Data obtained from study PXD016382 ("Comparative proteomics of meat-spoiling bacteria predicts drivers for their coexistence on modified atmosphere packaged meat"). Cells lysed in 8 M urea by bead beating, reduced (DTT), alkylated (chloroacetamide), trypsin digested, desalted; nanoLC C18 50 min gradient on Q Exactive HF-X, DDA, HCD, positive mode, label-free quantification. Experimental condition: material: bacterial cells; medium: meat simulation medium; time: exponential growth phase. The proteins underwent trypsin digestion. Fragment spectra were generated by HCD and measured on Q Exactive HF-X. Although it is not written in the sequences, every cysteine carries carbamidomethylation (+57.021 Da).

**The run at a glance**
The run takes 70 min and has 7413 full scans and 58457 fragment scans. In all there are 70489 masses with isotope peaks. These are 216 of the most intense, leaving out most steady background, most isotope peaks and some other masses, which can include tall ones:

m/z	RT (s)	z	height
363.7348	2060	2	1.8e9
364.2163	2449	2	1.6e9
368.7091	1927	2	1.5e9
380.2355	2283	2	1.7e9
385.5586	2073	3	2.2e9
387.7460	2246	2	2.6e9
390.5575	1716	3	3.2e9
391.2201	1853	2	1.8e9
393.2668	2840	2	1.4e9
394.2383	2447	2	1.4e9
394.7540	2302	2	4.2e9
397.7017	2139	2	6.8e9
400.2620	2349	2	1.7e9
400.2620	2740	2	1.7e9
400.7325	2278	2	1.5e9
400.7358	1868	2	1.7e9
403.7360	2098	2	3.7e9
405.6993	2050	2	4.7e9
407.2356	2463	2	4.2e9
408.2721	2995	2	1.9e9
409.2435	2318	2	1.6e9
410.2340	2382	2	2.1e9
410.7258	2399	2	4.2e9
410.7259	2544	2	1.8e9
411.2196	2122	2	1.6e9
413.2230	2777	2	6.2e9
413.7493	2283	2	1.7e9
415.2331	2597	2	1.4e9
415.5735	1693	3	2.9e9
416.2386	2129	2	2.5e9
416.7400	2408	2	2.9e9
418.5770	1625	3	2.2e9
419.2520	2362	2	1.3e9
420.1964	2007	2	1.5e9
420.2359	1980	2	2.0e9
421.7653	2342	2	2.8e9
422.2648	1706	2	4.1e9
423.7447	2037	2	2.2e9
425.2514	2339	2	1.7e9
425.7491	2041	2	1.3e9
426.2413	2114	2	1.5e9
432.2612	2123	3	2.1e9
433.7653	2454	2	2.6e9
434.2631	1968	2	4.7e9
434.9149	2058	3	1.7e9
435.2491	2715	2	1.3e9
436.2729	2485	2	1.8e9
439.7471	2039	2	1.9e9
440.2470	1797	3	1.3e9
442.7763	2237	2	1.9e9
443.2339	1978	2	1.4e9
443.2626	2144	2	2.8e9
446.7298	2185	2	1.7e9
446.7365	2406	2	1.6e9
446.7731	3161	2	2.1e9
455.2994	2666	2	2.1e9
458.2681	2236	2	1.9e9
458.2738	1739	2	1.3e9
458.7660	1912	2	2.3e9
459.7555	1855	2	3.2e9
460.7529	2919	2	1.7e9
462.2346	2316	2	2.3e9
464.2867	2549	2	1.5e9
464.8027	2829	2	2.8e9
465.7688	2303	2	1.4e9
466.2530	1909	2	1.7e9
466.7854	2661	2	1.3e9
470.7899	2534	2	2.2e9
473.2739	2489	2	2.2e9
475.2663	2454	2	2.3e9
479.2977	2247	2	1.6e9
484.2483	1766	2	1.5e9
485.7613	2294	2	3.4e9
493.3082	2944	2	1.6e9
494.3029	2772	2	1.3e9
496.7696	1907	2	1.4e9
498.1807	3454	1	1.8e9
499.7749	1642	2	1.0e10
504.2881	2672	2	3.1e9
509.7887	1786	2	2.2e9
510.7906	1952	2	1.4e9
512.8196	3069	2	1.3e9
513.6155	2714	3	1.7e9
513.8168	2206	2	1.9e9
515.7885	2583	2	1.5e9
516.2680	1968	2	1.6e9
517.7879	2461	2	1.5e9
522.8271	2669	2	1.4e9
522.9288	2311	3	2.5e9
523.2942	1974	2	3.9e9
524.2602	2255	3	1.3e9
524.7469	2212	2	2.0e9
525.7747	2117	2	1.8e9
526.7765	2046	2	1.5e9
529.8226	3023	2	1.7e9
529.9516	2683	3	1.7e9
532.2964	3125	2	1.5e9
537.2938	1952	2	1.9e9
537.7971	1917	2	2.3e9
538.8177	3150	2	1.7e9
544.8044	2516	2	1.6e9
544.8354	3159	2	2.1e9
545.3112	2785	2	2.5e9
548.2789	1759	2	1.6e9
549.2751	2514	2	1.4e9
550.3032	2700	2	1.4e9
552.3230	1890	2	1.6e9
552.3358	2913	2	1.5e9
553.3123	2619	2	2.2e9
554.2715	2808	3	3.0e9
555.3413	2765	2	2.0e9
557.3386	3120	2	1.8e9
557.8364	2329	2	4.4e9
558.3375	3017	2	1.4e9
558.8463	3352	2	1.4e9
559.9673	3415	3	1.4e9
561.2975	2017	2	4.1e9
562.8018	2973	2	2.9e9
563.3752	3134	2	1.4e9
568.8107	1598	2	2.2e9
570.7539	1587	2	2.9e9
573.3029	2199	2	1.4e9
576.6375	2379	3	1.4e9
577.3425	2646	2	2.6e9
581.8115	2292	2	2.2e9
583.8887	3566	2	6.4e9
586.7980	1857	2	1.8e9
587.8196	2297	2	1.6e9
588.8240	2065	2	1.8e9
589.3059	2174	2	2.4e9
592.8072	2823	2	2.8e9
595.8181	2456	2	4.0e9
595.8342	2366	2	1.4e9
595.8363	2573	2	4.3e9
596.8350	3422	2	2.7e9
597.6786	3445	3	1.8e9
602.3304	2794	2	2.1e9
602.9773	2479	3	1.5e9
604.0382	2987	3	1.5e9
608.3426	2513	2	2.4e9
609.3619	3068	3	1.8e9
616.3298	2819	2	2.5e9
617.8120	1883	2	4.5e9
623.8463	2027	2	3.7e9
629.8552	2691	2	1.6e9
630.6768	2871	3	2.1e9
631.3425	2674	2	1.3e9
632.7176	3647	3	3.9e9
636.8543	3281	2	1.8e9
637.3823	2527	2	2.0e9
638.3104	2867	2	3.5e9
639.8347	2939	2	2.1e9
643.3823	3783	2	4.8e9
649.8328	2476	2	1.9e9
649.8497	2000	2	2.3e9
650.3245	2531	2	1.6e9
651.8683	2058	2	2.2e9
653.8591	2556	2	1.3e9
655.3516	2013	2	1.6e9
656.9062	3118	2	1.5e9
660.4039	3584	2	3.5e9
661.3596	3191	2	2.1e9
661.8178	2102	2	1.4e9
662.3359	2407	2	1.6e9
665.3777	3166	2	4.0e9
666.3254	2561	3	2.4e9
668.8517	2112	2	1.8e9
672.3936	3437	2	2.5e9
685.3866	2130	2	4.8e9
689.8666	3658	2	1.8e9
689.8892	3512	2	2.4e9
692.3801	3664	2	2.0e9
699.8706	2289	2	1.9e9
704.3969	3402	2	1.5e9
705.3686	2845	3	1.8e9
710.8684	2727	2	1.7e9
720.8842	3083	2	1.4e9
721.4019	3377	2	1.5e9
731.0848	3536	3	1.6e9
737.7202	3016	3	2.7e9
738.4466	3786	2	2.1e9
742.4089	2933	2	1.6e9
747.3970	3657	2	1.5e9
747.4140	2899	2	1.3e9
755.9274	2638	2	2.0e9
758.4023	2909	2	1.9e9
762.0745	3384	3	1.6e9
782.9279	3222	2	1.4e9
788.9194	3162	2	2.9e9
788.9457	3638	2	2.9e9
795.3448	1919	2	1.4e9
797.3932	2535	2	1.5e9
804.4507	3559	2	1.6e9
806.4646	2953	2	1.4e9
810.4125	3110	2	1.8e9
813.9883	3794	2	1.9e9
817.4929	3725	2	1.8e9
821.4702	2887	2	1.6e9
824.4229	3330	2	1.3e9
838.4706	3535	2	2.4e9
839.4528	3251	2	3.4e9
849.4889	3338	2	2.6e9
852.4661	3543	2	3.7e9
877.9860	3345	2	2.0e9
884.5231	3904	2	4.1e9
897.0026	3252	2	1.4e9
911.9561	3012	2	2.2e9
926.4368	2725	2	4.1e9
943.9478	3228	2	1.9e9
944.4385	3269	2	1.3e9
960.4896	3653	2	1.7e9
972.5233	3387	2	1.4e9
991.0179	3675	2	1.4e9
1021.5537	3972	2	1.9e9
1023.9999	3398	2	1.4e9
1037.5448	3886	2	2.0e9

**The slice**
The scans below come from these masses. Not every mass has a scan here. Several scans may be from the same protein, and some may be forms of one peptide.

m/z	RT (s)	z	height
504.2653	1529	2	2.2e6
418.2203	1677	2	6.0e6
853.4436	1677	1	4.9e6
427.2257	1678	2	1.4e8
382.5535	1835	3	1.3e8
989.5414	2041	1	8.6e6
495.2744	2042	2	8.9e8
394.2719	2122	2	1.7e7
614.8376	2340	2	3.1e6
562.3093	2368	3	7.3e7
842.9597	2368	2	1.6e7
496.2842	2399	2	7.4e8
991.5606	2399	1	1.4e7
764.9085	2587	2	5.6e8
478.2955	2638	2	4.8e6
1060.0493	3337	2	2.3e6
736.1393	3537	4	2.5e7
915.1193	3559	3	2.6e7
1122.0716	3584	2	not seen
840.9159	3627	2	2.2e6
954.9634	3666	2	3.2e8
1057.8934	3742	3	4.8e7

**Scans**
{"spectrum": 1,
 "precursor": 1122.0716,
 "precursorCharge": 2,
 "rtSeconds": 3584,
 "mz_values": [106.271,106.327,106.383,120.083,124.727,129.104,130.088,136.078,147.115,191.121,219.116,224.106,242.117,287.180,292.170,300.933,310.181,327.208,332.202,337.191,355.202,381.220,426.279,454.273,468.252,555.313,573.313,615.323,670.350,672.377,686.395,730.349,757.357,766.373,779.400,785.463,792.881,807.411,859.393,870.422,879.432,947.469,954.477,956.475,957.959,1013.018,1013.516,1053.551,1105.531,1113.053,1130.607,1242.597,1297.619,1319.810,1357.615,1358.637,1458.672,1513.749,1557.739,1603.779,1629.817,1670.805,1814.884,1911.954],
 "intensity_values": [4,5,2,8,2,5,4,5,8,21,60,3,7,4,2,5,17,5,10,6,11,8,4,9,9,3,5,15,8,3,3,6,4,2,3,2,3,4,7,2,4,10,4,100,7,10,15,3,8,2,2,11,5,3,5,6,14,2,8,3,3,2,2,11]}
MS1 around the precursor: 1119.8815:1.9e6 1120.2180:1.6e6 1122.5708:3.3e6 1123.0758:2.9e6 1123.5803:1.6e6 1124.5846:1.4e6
Annotated peaks:
y1 +K: 147.115
y2 +Y: 310.181
y3 +A: 381.220
y4 +S: 468.252
y5 +F: 615.323
y6 +D: 730.349
y7 +E: 859.393
y9 +FV: 1105.531
y10 +H: 1242.597
y11 +D: 1357.615
y12 +T: 1458.672
y13 +V: 1557.739
y14 +L: 1670.805
y15^2 +S: 879.432
y16 +G: 1814.884
y17 +P: 1911.954
y17^2: 956.475
y18^2 +I: 1013.018
b2 +AF: 219.116
b3 +I: 332.202
b6 +PGS: 573.313
b7 +L: 686.395
b8 +V: 785.463
y1-18: 129.104
y1-17: 130.088
y2-18: 292.170
y15-18^2: 870.422
y17-18^2: 947.469
a2: 191.121
precursor-18^2: 1113.053
internal PGS-18: 224.106
internal PGS: 242.117
internal IPGS: 355.202
internal PGSLV: 454.273
Imm-F: 120.083
Imm-Y: 136.078
y18^2 isotope: 1013.516
Possible sequences:
1) AFIPGSLVTDHFVEDFSAYK, probability 0.99

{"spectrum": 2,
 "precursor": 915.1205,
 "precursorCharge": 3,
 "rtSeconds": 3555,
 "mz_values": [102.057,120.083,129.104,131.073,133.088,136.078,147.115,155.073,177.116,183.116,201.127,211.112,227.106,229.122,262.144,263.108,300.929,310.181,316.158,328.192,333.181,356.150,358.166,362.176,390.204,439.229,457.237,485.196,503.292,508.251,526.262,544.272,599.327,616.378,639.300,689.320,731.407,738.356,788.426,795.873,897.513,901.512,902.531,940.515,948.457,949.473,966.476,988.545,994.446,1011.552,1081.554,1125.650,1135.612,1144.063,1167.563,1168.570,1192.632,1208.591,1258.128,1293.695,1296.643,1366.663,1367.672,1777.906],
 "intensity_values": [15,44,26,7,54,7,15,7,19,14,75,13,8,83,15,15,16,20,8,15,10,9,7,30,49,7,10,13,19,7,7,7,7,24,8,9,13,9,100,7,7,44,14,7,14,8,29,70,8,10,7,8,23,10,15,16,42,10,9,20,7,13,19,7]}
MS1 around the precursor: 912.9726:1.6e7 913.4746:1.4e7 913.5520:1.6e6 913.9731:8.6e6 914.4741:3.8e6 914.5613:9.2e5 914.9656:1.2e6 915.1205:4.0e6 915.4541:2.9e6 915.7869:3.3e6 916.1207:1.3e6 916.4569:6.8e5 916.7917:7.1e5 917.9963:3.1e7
Annotated peaks:
y1 +K: 147.115
y2 +D: 262.144
y3 +A: 333.181
y4 +G: 390.204
y5 +L: 503.292
y6 +L: 616.378
y7 +D: 731.407
y8 +G: 788.426
y9 +L: 901.512
y10 +S: 988.545
y11 +F: 1135.612
y12 +G: 1192.632
y13 +T: 1293.695
y21^2: 1144.063
y22^2 +E: 1208.591
y23^2 +V: 1258.128
b2 +EV: 229.122
b3 +V: 328.192
b4 +E: 457.237
b5 +S: 544.272
b8 +YKM: 966.476
y1-18: 129.104
y3-17: 316.158
b2-18: 211.112
b3-18: 310.181
b4-18: 439.229
b5-18: 526.262
b6-18: 689.320
b8-18: 948.457
b14-18^2: 795.873
b21-18^2: 1168.570
a1: 102.057
a2: 201.127
internal PE: 227.106
internal PEE: 356.150
internal PEEE: 485.196
internal ESYK: 508.251
Imm-F: 120.083
Imm-Y: 136.078
Possible sequences:
1) EVVESYKMPEEETGFSLGDLLGADK, probability 0.99

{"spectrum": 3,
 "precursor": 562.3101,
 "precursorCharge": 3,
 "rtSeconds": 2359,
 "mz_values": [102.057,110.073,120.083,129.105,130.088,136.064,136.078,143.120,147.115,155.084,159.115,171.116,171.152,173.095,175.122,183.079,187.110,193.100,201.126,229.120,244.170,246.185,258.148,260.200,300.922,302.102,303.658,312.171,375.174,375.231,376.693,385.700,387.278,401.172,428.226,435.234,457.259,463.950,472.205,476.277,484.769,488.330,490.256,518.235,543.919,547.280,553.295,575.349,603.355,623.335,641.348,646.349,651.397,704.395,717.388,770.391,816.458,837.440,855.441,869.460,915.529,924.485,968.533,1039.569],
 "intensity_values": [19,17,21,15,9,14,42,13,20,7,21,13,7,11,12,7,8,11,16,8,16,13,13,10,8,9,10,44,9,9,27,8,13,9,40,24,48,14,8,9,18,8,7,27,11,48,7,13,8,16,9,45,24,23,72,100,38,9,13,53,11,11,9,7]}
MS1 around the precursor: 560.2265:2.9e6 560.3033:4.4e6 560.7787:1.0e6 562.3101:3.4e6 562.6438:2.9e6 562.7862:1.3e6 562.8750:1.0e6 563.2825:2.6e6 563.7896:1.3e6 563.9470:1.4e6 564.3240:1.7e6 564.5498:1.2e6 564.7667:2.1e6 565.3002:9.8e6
Annotated peaks:
y1 +K: 147.115
y2 +V: 246.185
y3 +E: 375.231
y4 +D: 490.256
y5 +G: 547.280
y6 +V: 646.349
y7 +A: 717.388
y8 +V: 816.458
y9 +V: 915.529
b4: 457.259
b6 +PS: 641.348
b7 +E: 770.391
b7^2: 385.700
b8 +V: 869.460
b8^2: 435.234
b9 +V: 968.533
b9^2: 484.769
b10 +A: 1039.569
y1-18: 129.105
y1-17: 130.088
b2-17^2: 120.083
b6-18: 623.335
b6-18^2: 312.171
b7-18^2: 376.693
internal VA-28: 143.120
internal VS-28: 159.115
internal VA: 171.116
internal VS: 187.110
internal EV-28: 201.126
internal EV: 229.120
internal GDE: 302.102
internal VGDE: 401.172
Imm-E: 102.057
Possible sequences:
1) RVSNPSEVVAVGDEVK, probability 0.99
Likely interfering peptide: EAGYEVTDLK [z=2] - y2 260.200, y4 476.277, y5 575.349, y6 704.395, y8 924.485

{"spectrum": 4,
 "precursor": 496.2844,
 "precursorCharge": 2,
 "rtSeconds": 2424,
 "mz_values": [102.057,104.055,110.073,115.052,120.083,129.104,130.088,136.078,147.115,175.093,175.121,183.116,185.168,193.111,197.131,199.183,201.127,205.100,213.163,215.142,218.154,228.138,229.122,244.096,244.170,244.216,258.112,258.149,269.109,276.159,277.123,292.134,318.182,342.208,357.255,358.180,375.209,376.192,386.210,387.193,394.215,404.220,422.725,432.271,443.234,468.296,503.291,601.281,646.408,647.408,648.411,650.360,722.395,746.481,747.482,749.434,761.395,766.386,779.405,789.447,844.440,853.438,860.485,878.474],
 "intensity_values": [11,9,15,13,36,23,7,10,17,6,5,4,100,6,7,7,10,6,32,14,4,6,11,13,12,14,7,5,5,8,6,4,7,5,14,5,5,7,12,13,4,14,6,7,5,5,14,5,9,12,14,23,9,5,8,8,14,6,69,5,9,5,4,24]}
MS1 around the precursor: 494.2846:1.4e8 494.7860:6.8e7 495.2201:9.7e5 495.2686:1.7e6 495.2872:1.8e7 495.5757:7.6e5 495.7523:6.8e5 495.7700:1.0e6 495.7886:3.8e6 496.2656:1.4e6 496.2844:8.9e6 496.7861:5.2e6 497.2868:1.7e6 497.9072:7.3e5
Annotated peaks:
y1 +K: 147.115
y2 +E: 276.159
y3 +Q: 404.220
y4 +V: 503.291
y5 +F: 650.360
y6 +E: 779.405
y7 +V: 878.474
b2 +IV: 213.163
b3 +E: 342.208
y1-18: 129.104
y1-17: 130.088
y2-18: 258.149
y3-18: 386.210
y3-17: 387.193
y6-18: 761.395
a2: 185.168
internal VE-28: 201.127
internal VQ: 228.138
internal VE: 229.122
internal QE: 258.112
internal EF: 277.123
internal VEF-18: 358.180
internal FVQ: 375.209
internal VEF: 376.192
Imm-E: 102.057
Imm-F: 120.083
Possible sequences:
1) IVEFVQEK, probability 0.99

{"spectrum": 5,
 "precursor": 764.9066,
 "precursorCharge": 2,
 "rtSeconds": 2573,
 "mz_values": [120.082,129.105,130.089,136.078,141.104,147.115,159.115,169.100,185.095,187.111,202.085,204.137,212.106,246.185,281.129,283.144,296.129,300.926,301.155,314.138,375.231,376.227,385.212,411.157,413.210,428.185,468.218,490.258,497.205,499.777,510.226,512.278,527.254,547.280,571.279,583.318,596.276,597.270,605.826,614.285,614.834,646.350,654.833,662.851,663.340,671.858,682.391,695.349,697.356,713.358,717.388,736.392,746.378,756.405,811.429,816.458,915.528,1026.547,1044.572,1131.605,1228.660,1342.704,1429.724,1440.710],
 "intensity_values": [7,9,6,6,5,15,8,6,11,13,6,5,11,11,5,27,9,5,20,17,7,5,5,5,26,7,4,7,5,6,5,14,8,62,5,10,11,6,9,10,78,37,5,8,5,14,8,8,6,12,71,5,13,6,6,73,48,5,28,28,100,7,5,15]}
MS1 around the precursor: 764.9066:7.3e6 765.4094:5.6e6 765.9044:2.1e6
Compared with scan 3, this peptide measures about 156.11 Da lighter. Shared peaks include that scan's y2, y3, y4, y5, y6, y7, y8 and y9. Moved by the same mass: that scan's b4 to 301.155 (b3 here), b7 to 614.285 (b6 here), b8 to 713.358 (b7 here).
Annotated peaks:
y1 +K: 147.115
y2 +V: 246.185
y3 +E: 375.231
y4 +D: 490.258
y5 +G: 547.280
y6 +V: 646.350
y7 +A: 717.388
y8 +V: 816.458
y9 +V: 915.528
y10 +E: 1044.572
y11 +S: 1131.605
y12 +P: 1228.660
y12^2: 614.834
y13 +N: 1342.704
y13^2: 671.858
b2 +VS: 187.111
b3 +N: 301.155
b6 +PSE: 614.285
b7 +V: 713.358
y1-18: 129.105
y1-17: 130.089
y12-18^2: 605.826
y13-18^2: 662.851
y13-17^2: 663.340
b2-18: 169.100
b3-18: 283.144
b5-17: 468.218
b6-18: 596.276
b7-18: 695.349
a2: 159.115
internal PS: 185.095
internal SN: 202.085
internal NP: 212.106
internal PSE-18: 296.129
internal PSE: 314.138
internal PSEV: 413.210
internal NPSE: 428.185
internal PSEVV: 512.278
internal PSEVVA: 583.318
Possible sequences:
1) VSNPSEVVAVGDEVK, probability 0.99

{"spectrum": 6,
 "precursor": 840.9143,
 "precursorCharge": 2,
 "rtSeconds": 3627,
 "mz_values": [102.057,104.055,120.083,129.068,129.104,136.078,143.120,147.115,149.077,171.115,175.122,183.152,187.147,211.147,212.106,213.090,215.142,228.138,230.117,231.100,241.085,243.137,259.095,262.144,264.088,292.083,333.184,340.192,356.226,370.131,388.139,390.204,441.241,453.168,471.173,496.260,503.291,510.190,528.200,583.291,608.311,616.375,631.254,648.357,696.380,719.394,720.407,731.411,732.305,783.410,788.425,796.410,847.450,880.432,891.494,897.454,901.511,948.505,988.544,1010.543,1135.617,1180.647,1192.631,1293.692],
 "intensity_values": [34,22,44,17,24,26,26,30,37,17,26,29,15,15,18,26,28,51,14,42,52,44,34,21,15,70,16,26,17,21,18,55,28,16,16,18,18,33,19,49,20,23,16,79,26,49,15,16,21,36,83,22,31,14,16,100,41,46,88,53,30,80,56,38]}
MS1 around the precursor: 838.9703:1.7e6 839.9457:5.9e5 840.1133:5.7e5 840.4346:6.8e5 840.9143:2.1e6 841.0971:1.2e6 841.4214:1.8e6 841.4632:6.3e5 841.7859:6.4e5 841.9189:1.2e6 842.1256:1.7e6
Compared with scan 2, the neutral mass is about 1062.53 Da lighter. Recurring here: scan 2's y6, y7, y8, y9, y10, y11, y12 and y13.
Annotated peaks:
y1 +K: 147.115
y2 +D: 262.144
y3 +A: 333.184
y4 +G: 390.204
y5 +L: 503.291
y6 +L: 616.375
y7 +D: 731.411
y8 +G: 788.425
y9 +L: 901.511
y10 +S: 988.544
y11 +F: 1135.617
y12 +G: 1192.631
y13 +T: 1293.692
b2 +EE: 259.095
b3 +E: 388.139
y1-18: 129.104
b2-18: 241.085
b3-18: 370.131
b4-18: 471.173
b5-18: 528.200
a1: 102.057
a2: 231.100
Imm-F: 120.083
Possible sequences:
1) EEETGFSLGDLLGADK, probability 0.99

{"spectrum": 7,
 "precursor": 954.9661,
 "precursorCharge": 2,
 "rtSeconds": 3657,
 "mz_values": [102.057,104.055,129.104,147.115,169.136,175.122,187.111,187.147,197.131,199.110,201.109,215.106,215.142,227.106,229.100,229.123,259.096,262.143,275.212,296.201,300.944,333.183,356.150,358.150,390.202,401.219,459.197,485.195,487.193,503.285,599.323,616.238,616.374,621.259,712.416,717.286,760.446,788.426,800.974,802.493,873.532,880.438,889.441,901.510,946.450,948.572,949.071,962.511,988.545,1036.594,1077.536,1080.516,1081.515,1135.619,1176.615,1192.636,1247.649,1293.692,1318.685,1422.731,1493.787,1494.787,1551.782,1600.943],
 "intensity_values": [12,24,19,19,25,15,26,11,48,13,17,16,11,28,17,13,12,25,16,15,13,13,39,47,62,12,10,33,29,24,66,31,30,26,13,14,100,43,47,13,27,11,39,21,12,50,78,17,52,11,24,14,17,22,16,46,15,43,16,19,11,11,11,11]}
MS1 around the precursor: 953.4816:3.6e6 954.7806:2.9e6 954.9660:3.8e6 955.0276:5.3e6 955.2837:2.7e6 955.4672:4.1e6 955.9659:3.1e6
Relative to scan 6, this peptide measures about 228.10 Da heavier. Shared peaks include that scan's y5, y6, y8, y9, y10, y11, y12 and y13. Moved by the same mass: scan 6's b2 to 487.193 (b4 here), b3 to 616.238 (b5 here).
Annotated peaks:
y1 +K: 147.115
y2 +D: 262.143
y3 +A: 333.183
y4 +G: 390.202
y5 +L: 503.285
y6 +L: 616.374
y8 +GD: 788.426
y9 +L: 901.510
y10 +S: 988.545
y11 +F: 1135.619
y12 +G: 1192.636
y13 +T: 1293.692
y14 +E: 1422.731
y15 +E: 1551.782
y17^2 +PE: 889.441
b2 +MP: 229.100
b3 +E: 358.150
b4 +E: 487.193
b5 +E: 616.238
b6 +T: 717.286
y1-18: 129.104
y17-18^2: 880.438
a2: 201.109
a4: 459.197
precursor-17^2: 946.450
internal PE-28: 199.110
internal PE: 227.106
internal DL: 229.123
internal EE: 259.096
internal PEE: 356.150
internal PEEE: 485.195
Imm-E: 102.057
Imm-M: 104.055
Possible sequences:
1) MPEEETGFSLGDLLGADK, probability 0.99

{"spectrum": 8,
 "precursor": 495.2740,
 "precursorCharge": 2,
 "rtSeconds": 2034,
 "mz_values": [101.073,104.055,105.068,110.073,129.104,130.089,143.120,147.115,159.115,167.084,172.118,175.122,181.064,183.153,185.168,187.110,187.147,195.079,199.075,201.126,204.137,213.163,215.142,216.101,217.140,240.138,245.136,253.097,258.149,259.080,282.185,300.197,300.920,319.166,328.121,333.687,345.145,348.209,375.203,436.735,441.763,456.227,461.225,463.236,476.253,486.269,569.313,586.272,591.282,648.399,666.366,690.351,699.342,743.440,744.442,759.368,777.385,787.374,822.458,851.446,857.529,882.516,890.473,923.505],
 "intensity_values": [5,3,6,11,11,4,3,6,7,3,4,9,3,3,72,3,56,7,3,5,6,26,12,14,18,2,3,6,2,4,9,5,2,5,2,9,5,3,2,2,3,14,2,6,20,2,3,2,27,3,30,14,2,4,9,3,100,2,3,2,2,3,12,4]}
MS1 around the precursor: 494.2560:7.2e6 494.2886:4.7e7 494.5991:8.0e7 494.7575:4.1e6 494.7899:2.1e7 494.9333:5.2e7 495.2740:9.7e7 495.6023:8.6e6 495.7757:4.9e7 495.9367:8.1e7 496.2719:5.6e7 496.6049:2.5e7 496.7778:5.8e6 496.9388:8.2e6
Annotated peaks:
y1 +R: 175.122
y3 +AE: 375.203
y4 +T: 476.253
y5 +D: 591.282
y6 +V: 690.351
y7 +S: 777.385
y8 +L: 890.473
b2 +VL: 213.163
b3 +S: 300.197
y7-18: 759.368
y8-18^2: 436.735
b3-18: 282.185
a2: 185.168
precursor-18^2: 486.269
internal SV-28: 159.115
internal SV: 187.110
internal LS: 201.126
Possible sequences:
1) VLSVDTAER, probability 0.99

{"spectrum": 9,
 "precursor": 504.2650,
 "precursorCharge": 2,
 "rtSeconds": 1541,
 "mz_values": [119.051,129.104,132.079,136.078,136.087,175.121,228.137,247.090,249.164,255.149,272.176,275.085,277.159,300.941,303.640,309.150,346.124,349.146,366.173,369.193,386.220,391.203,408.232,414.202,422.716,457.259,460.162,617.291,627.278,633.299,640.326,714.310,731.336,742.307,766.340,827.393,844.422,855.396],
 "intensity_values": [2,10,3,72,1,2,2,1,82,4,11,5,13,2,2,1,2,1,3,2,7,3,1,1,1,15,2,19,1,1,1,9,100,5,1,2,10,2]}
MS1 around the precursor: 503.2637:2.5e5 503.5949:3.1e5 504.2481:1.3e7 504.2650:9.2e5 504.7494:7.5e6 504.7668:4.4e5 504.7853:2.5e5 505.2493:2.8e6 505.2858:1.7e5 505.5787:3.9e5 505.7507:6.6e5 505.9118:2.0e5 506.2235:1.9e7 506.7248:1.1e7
Annotated peaks:
y6: 766.340
b5: 633.299
Possible sequences:
1) LKEM[Oxidation]DLKD, probability 0.90

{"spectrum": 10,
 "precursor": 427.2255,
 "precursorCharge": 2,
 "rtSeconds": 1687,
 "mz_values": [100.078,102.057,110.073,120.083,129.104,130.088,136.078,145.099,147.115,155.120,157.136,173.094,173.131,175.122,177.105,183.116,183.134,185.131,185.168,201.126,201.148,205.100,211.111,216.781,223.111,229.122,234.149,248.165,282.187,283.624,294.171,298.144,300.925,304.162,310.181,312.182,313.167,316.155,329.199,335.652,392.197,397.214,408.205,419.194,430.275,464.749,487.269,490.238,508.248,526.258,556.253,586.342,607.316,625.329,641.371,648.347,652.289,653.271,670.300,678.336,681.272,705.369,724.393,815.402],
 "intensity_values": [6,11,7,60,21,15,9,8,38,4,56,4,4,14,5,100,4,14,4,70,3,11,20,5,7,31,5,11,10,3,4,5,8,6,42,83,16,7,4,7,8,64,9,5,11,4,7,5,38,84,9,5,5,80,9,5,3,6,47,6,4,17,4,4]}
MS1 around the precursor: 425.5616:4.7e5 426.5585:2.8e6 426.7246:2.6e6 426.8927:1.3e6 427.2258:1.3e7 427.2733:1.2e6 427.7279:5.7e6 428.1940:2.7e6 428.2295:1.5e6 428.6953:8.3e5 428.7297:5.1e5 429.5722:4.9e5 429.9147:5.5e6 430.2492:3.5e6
Annotated peaks:
y1 +K: 147.115
y2 +Y: 310.181
y3 +S: 397.214
y4 +E: 526.258
y5 +V: 625.329
y5^2: 313.167
y6 +V: 724.393
b2 +EV: 229.122
y1-18: 129.104
y1-17: 130.088
y4-18: 508.248
y5-18: 607.316
y5-18^2: 304.162
b2-18: 211.111
a1: 102.057
a2: 201.126
internal VES-18: 298.144
internal VES: 316.155
Imm-Y: 136.078
Possible sequences:
1) EVVESYK, probability 0.99

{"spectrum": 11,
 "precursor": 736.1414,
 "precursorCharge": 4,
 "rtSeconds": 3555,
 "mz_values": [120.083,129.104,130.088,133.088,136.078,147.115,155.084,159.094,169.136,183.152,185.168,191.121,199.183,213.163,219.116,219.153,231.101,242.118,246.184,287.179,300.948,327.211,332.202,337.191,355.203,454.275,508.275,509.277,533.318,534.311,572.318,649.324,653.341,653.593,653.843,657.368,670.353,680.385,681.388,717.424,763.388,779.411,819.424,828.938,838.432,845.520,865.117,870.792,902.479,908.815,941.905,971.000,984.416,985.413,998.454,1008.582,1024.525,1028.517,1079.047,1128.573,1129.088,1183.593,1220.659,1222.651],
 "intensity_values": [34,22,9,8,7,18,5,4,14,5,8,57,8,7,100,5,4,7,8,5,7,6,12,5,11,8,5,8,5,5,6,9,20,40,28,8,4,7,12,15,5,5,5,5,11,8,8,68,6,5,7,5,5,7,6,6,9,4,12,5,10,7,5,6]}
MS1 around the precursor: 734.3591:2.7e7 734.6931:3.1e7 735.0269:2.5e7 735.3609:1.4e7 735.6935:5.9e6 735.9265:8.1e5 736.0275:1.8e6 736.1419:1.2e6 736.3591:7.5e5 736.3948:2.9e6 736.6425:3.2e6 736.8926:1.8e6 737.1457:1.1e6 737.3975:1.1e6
Compared with scan 1, the neutral mass is about 698.41 Da heavier. Recurring here: that scan's b2, b3 and y1. Moved by the same mass: scan 1's y2 to 1008.582 (y9 here).
Annotated peaks:
y1 +K: 147.115
y2 +V: 246.184
y7: 717.424
y8 +K: 845.520
y9 +Y: 1008.582
y12^2 +FSA: 657.368
y14^2 +ED: 779.411
y15^2 +V: 828.938
y16^2 +F: 902.479
y17^2 +H: 971.000
y18^2 +D: 1028.517
y19^2 +T: 1079.047
y20^2 +V: 1128.573
y22^3 +SL: 819.424
y23^3 +G: 838.432
y24^3 +P: 870.792
y24^4: 653.341
b2 +AF: 219.116
b3 +I: 332.202
y1-18: 129.104
y1-17: 130.088
a2: 191.121
internal PG: 155.084
internal LV-28: 185.168
internal LV: 213.163
internal ET: 231.101
internal PGS: 242.118
internal IPGS: 355.203
internal PGSLV: 454.275
Imm-F: 120.083
Imm-Y: 136.078
y24^4 isotope: 653.593
y24^4 2nd isotope: 653.843
Possible sequences:
1) AFIPGSLVTDHFVEDFSAYKGETLAVK, probability 0.99

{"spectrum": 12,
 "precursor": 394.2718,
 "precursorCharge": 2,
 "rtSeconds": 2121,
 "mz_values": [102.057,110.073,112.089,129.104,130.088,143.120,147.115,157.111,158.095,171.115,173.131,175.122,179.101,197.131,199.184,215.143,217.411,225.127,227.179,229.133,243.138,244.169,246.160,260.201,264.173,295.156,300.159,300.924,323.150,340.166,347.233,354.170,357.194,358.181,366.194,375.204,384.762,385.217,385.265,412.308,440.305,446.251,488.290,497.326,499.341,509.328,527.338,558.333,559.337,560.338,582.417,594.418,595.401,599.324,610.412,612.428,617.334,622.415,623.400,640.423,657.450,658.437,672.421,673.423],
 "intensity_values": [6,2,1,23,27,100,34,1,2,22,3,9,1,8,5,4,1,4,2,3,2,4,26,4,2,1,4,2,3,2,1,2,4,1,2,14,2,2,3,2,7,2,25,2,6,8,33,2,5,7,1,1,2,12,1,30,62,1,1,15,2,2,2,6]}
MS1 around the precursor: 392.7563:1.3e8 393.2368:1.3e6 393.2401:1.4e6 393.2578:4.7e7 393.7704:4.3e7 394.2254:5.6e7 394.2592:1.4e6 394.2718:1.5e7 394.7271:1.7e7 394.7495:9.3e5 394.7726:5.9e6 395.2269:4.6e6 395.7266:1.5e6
Annotated peaks:
y1 +K: 147.115
y2 +I: 260.201
y3 +S: 347.233
b4: 440.305
b5 +S: 527.338
b5^2: 264.173
b6 +I: 640.423
y1-18: 129.104
y1-17: 130.088
b5-18: 509.328
b6-18: 622.415
b6-17: 623.400
a4: 412.308
a5: 499.341
a6: 612.428
precursor-18^2: 384.762
Imm-R-17: 112.089
precursor-18^2 isotope: 385.265
Possible sequences:
1) RIGLSIK with an M+1 precursor, probability 0.55
2) RVLASLK with an M+1 precursor, probability 0.25

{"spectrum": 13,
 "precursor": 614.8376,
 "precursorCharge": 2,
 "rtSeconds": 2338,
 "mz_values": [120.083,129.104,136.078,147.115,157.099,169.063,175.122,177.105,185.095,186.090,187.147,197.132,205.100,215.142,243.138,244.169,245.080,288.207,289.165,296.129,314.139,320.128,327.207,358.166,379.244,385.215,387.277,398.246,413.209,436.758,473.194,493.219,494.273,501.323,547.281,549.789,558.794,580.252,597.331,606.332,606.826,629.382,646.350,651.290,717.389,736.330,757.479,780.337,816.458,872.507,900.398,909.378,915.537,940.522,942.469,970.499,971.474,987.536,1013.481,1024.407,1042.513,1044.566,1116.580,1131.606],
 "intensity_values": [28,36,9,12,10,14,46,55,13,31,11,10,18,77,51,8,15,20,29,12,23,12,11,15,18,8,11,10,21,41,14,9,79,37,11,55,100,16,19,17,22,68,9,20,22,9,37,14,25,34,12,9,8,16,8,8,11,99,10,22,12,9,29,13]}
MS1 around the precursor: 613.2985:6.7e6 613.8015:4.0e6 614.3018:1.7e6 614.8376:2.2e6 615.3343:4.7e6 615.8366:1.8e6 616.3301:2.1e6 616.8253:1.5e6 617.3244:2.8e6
Against scan 5, this peptide measures about 300.14 Da lighter. Recurring here: scan 5's y1, y5, y6, y7, y8, y9, y10 and y11. Shifted by that mass: scan 5's b6 to 314.139 (b3 here), b7 to 413.209 (b4 here).
Annotated peaks:
y1 +K: 147.115
y5: 547.281
y6 +V: 646.350
y7 +A: 717.389
y8 +V: 816.458
y9 +V: 915.537
y10 +E: 1044.566
y11 +S: 1131.606
b2 +PS: 185.095
b3 +E: 314.139
b4 +V: 413.209
y1-18: 129.104
b3-18: 296.129
b5-18: 494.273
a2: 157.099
a4: 385.215
Possible sequences:
1) PSEVVAVGDEVK, probability 0.90

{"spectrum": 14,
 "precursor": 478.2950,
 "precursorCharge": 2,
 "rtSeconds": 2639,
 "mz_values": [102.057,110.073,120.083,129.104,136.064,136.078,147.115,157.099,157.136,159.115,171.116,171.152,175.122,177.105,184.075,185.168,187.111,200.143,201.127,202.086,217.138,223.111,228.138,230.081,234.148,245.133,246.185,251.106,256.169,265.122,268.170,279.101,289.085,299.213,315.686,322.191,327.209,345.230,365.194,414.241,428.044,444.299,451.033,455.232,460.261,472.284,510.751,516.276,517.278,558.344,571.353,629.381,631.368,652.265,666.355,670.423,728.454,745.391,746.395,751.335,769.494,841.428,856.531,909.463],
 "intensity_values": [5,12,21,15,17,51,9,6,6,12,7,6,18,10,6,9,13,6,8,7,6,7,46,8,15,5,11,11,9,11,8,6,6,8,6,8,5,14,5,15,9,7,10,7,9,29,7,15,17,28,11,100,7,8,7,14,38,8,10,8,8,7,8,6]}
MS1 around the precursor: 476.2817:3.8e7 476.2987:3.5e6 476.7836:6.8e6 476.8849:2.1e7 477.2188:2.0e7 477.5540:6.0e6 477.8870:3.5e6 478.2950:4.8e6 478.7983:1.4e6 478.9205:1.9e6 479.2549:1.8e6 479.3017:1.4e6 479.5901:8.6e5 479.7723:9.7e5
Annotated peaks:
y1 +R: 175.122
y3 +GI: 345.230
y4 +V: 444.299
y5 +N: 558.344
y6 +A: 629.381
y7 +V: 728.454
b3 +GGL: 228.138
b4 +V: 327.209
a3: 200.143
a4: 299.213
Possible sequences:
1) GGLVANVGIR, probability 0.99
Likely interfering peptide: VSVVVPEVK [z=2] - y1 147.115, b2 187.111, y2 246.185, y4 472.284, y5 571.353, y6 670.423, y7 769.494, y8 856.531

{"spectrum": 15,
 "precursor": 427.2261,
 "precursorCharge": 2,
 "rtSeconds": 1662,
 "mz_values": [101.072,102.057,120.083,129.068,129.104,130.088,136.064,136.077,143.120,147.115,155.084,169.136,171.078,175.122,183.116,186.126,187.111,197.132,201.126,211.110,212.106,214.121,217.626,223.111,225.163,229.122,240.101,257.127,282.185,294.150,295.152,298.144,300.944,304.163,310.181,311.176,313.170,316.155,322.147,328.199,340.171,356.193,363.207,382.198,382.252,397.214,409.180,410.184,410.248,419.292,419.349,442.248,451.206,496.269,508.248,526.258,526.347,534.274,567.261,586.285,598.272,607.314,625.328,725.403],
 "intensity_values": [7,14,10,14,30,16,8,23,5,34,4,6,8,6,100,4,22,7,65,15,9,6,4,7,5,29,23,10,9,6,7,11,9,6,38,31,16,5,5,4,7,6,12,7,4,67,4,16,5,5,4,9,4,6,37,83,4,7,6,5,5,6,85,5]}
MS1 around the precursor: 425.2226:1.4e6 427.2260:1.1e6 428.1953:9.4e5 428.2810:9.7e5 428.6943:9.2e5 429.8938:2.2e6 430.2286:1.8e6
The same precursor as scan 10 and at about the same time. Recurring here: that scan's b2, y1, y2, y3, y4, y5 and y5^2.
Annotated peaks:
y1 +K: 147.115
y2 +Y: 310.181
y3 +S: 397.214
y4 +E: 526.258
y5 +V: 625.328
y5^2: 313.170
b2 +EV: 229.122
y1-18: 129.104
y1-17: 130.088
y4-18: 508.248
y5-18: 607.314
y5-18^2: 304.163
b2-18: 211.110
a1: 102.057
a2: 201.126
internal VES-18: 298.144
internal VES: 316.155
Imm-Y: 136.077
Possible sequences:
1) EVVESYK, probability 0.99

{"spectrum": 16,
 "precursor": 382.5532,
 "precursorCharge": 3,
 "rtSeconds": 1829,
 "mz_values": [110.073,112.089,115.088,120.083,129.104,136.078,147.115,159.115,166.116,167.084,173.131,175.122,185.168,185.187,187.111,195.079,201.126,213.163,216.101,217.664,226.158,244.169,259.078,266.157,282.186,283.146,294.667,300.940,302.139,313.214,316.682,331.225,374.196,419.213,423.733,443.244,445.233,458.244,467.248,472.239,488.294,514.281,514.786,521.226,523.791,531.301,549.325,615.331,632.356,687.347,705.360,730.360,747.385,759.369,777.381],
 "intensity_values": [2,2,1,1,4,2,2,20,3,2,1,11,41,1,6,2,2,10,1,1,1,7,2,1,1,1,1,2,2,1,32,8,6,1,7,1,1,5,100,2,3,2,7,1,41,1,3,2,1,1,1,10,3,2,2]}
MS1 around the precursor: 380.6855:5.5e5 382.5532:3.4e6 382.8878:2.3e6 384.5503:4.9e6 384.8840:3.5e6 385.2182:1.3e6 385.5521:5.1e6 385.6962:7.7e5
Against scan 8, the neutral mass is about 156.10 Da heavier. The peaks in common include scan 8's b2 and y1. Moved by the same mass: that scan's y4 to 632.356 (y5 here), y5 to 747.385 (y6 here).
Annotated peaks:
y1 +R: 175.122
y2 +R: 331.225
y2^2: 166.116
y4^2 +AE: 266.157
y5 +T: 632.356
y5^2: 316.682
y6 +D: 747.385
y6^2: 374.196
y7^2 +V: 423.733
y8^2 +S: 467.248
y9^2 +L: 523.791
b2 +VL: 213.163
y2-18: 313.214
y3-17: 443.244
y4-17: 514.281
y5-17: 615.331
y6-17: 730.360
y8-18^2: 458.244
y9-18^2: 514.786
b3-18: 282.186
a2: 185.168
internal SV-28: 159.115
internal LS-28: 173.131
internal SV: 187.111
internal LS: 201.126
internal SVD: 302.139
Imm-R-17: 112.089
Possible sequences:
1) VLSVDTAERR, probability 0.99

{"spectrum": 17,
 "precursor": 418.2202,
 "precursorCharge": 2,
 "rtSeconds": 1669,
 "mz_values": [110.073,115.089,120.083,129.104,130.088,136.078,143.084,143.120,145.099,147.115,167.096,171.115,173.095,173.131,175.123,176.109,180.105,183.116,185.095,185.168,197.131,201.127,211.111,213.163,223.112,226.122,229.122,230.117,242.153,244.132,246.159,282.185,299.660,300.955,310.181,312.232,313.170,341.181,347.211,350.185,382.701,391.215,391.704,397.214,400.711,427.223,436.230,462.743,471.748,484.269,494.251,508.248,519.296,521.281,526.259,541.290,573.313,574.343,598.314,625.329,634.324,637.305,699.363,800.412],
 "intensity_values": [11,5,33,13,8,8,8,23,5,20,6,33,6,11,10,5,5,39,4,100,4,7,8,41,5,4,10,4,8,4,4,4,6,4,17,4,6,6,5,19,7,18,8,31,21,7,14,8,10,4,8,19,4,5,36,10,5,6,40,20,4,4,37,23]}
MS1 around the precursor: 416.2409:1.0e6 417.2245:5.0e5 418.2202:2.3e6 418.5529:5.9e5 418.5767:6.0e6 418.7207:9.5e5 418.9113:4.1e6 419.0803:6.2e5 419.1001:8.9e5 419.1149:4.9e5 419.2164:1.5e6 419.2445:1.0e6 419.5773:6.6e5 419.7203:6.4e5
Relative to scan 10, the neutral mass is about 18.01 Da lighter. Recurring here: scan 10's y1, y3, y5 and y5^2. Shifted by that mass: scan 10's b2 to 211.111.
Annotated peaks:
y1 +K: 147.115
y3 +SY: 397.214
y5 +VE: 625.329
y5^2: 313.170
b2 +[Glu->pyro-Glu]-EV: 211.111
b3 +V: 310.181
b5 +ES: 526.259
y1-18: 129.104
y1-17: 130.088
b5-18: 508.248
a2: 183.116
a3: 282.185
Imm-Y: 136.078
Possible sequences:
1) [Glu->pyro-Glu]-EVVESYK, probability 0.65

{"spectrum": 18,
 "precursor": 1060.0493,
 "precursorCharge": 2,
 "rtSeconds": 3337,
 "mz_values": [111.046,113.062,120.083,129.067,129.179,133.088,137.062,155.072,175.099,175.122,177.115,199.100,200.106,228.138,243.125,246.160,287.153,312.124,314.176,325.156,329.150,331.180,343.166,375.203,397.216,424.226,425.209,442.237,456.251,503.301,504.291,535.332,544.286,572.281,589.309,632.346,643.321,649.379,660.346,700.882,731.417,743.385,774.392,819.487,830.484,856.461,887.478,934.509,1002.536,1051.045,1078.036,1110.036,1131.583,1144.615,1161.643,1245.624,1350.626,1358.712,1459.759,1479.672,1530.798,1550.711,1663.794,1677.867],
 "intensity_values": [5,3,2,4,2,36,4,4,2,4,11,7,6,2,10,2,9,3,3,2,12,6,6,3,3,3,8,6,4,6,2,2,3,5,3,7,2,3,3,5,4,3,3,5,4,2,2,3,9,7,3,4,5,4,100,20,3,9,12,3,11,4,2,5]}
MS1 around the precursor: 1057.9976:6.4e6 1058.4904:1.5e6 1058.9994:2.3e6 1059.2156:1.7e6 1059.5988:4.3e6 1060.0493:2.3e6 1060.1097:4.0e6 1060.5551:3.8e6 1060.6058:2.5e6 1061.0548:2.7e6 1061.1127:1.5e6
Annotated peaks:
y1 +R: 175.122
y2 +A: 246.160
y5 +GTV: 503.301
y6 +E: 632.346
y7 +V: 731.417
y8 +V: 830.484
y10 +GD: 1002.536
y11 +E: 1131.583
y12 +N: 1245.624
y13 +I: 1358.712
y14 +T: 1459.759
y15 +A: 1530.798
y16 +F: 1677.867
b2 +QA: 200.106
b3 +E: 329.150
b4 +L: 442.237
b5 +F: 589.309
b6 +A: 660.346
b3-17: 312.124
b4-18: 424.226
b4-17: 425.209
b5-17: 572.281
b6-17: 643.321
b7-18: 743.385
b8-18: 856.461
precursor-18^2: 1051.045
internal AEL: 314.176
Imm-F: 120.083
Possible sequences:
1) QAELFATINEGDVVEGTVAR, probability 0.99

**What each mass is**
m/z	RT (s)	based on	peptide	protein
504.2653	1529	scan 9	LKEM[Oxidation]DLKD	rpfA
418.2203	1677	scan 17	[Glu->pyro-Glu]-EVVESYK (uncertain)	rpfA, if the peptide is right
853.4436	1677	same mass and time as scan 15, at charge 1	EVVESYK	rpfA
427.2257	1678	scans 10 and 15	EVVESYK	rpfA
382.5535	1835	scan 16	VLSVDTAERR	rpfA
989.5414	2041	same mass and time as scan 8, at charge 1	VLSVDTAER	rpfA
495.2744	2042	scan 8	VLSVDTAER	rpfA
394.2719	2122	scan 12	RIGLSIK with an M+1 precursor (uncertain)	rpfA, if the peptide is right
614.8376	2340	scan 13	PSEVVAVGDEVK	rpfA
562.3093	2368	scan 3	RVSNPSEVVAVGDEVK	rpfA
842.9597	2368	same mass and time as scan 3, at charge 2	RVSNPSEVVAVGDEVK	rpfA
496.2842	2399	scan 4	IVEFVQEK	rpfA
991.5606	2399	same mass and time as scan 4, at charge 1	IVEFVQEK	rpfA
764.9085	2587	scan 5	VSNPSEVVAVGDEVK	rpfA
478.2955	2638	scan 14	GGLVANVGIR	rpfA
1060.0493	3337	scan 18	QAELFATINEGDVVEGTVAR	rpfA
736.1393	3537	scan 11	AFIPGSLVTDHFVEDFSAYKGETLAVK	rpfA
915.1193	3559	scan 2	EVVESYKMPEEETGFSLGDLLGADK	rpfA
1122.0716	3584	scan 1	AFIPGSLVTDHFVEDFSAYK	rpfA
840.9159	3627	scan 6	EEETGFSLGDLLGADK	rpfA
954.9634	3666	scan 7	MPEEETGFSLGDLLGADK	rpfA
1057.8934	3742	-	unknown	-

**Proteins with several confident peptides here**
- Scans 1, 2, 3, 4, 5, 6, 7, 8, 9, 10, 11, 13, 14, 15, 16 and 18: 15 peptides of 30S ribosomal protein S1 (rpfA, A0A1D2LUN4). These scans cover residues 115-159, 178-197, 223-238, 327-336 and 361-393 of its 393 residues. Scans 12 and 17 may belong here too.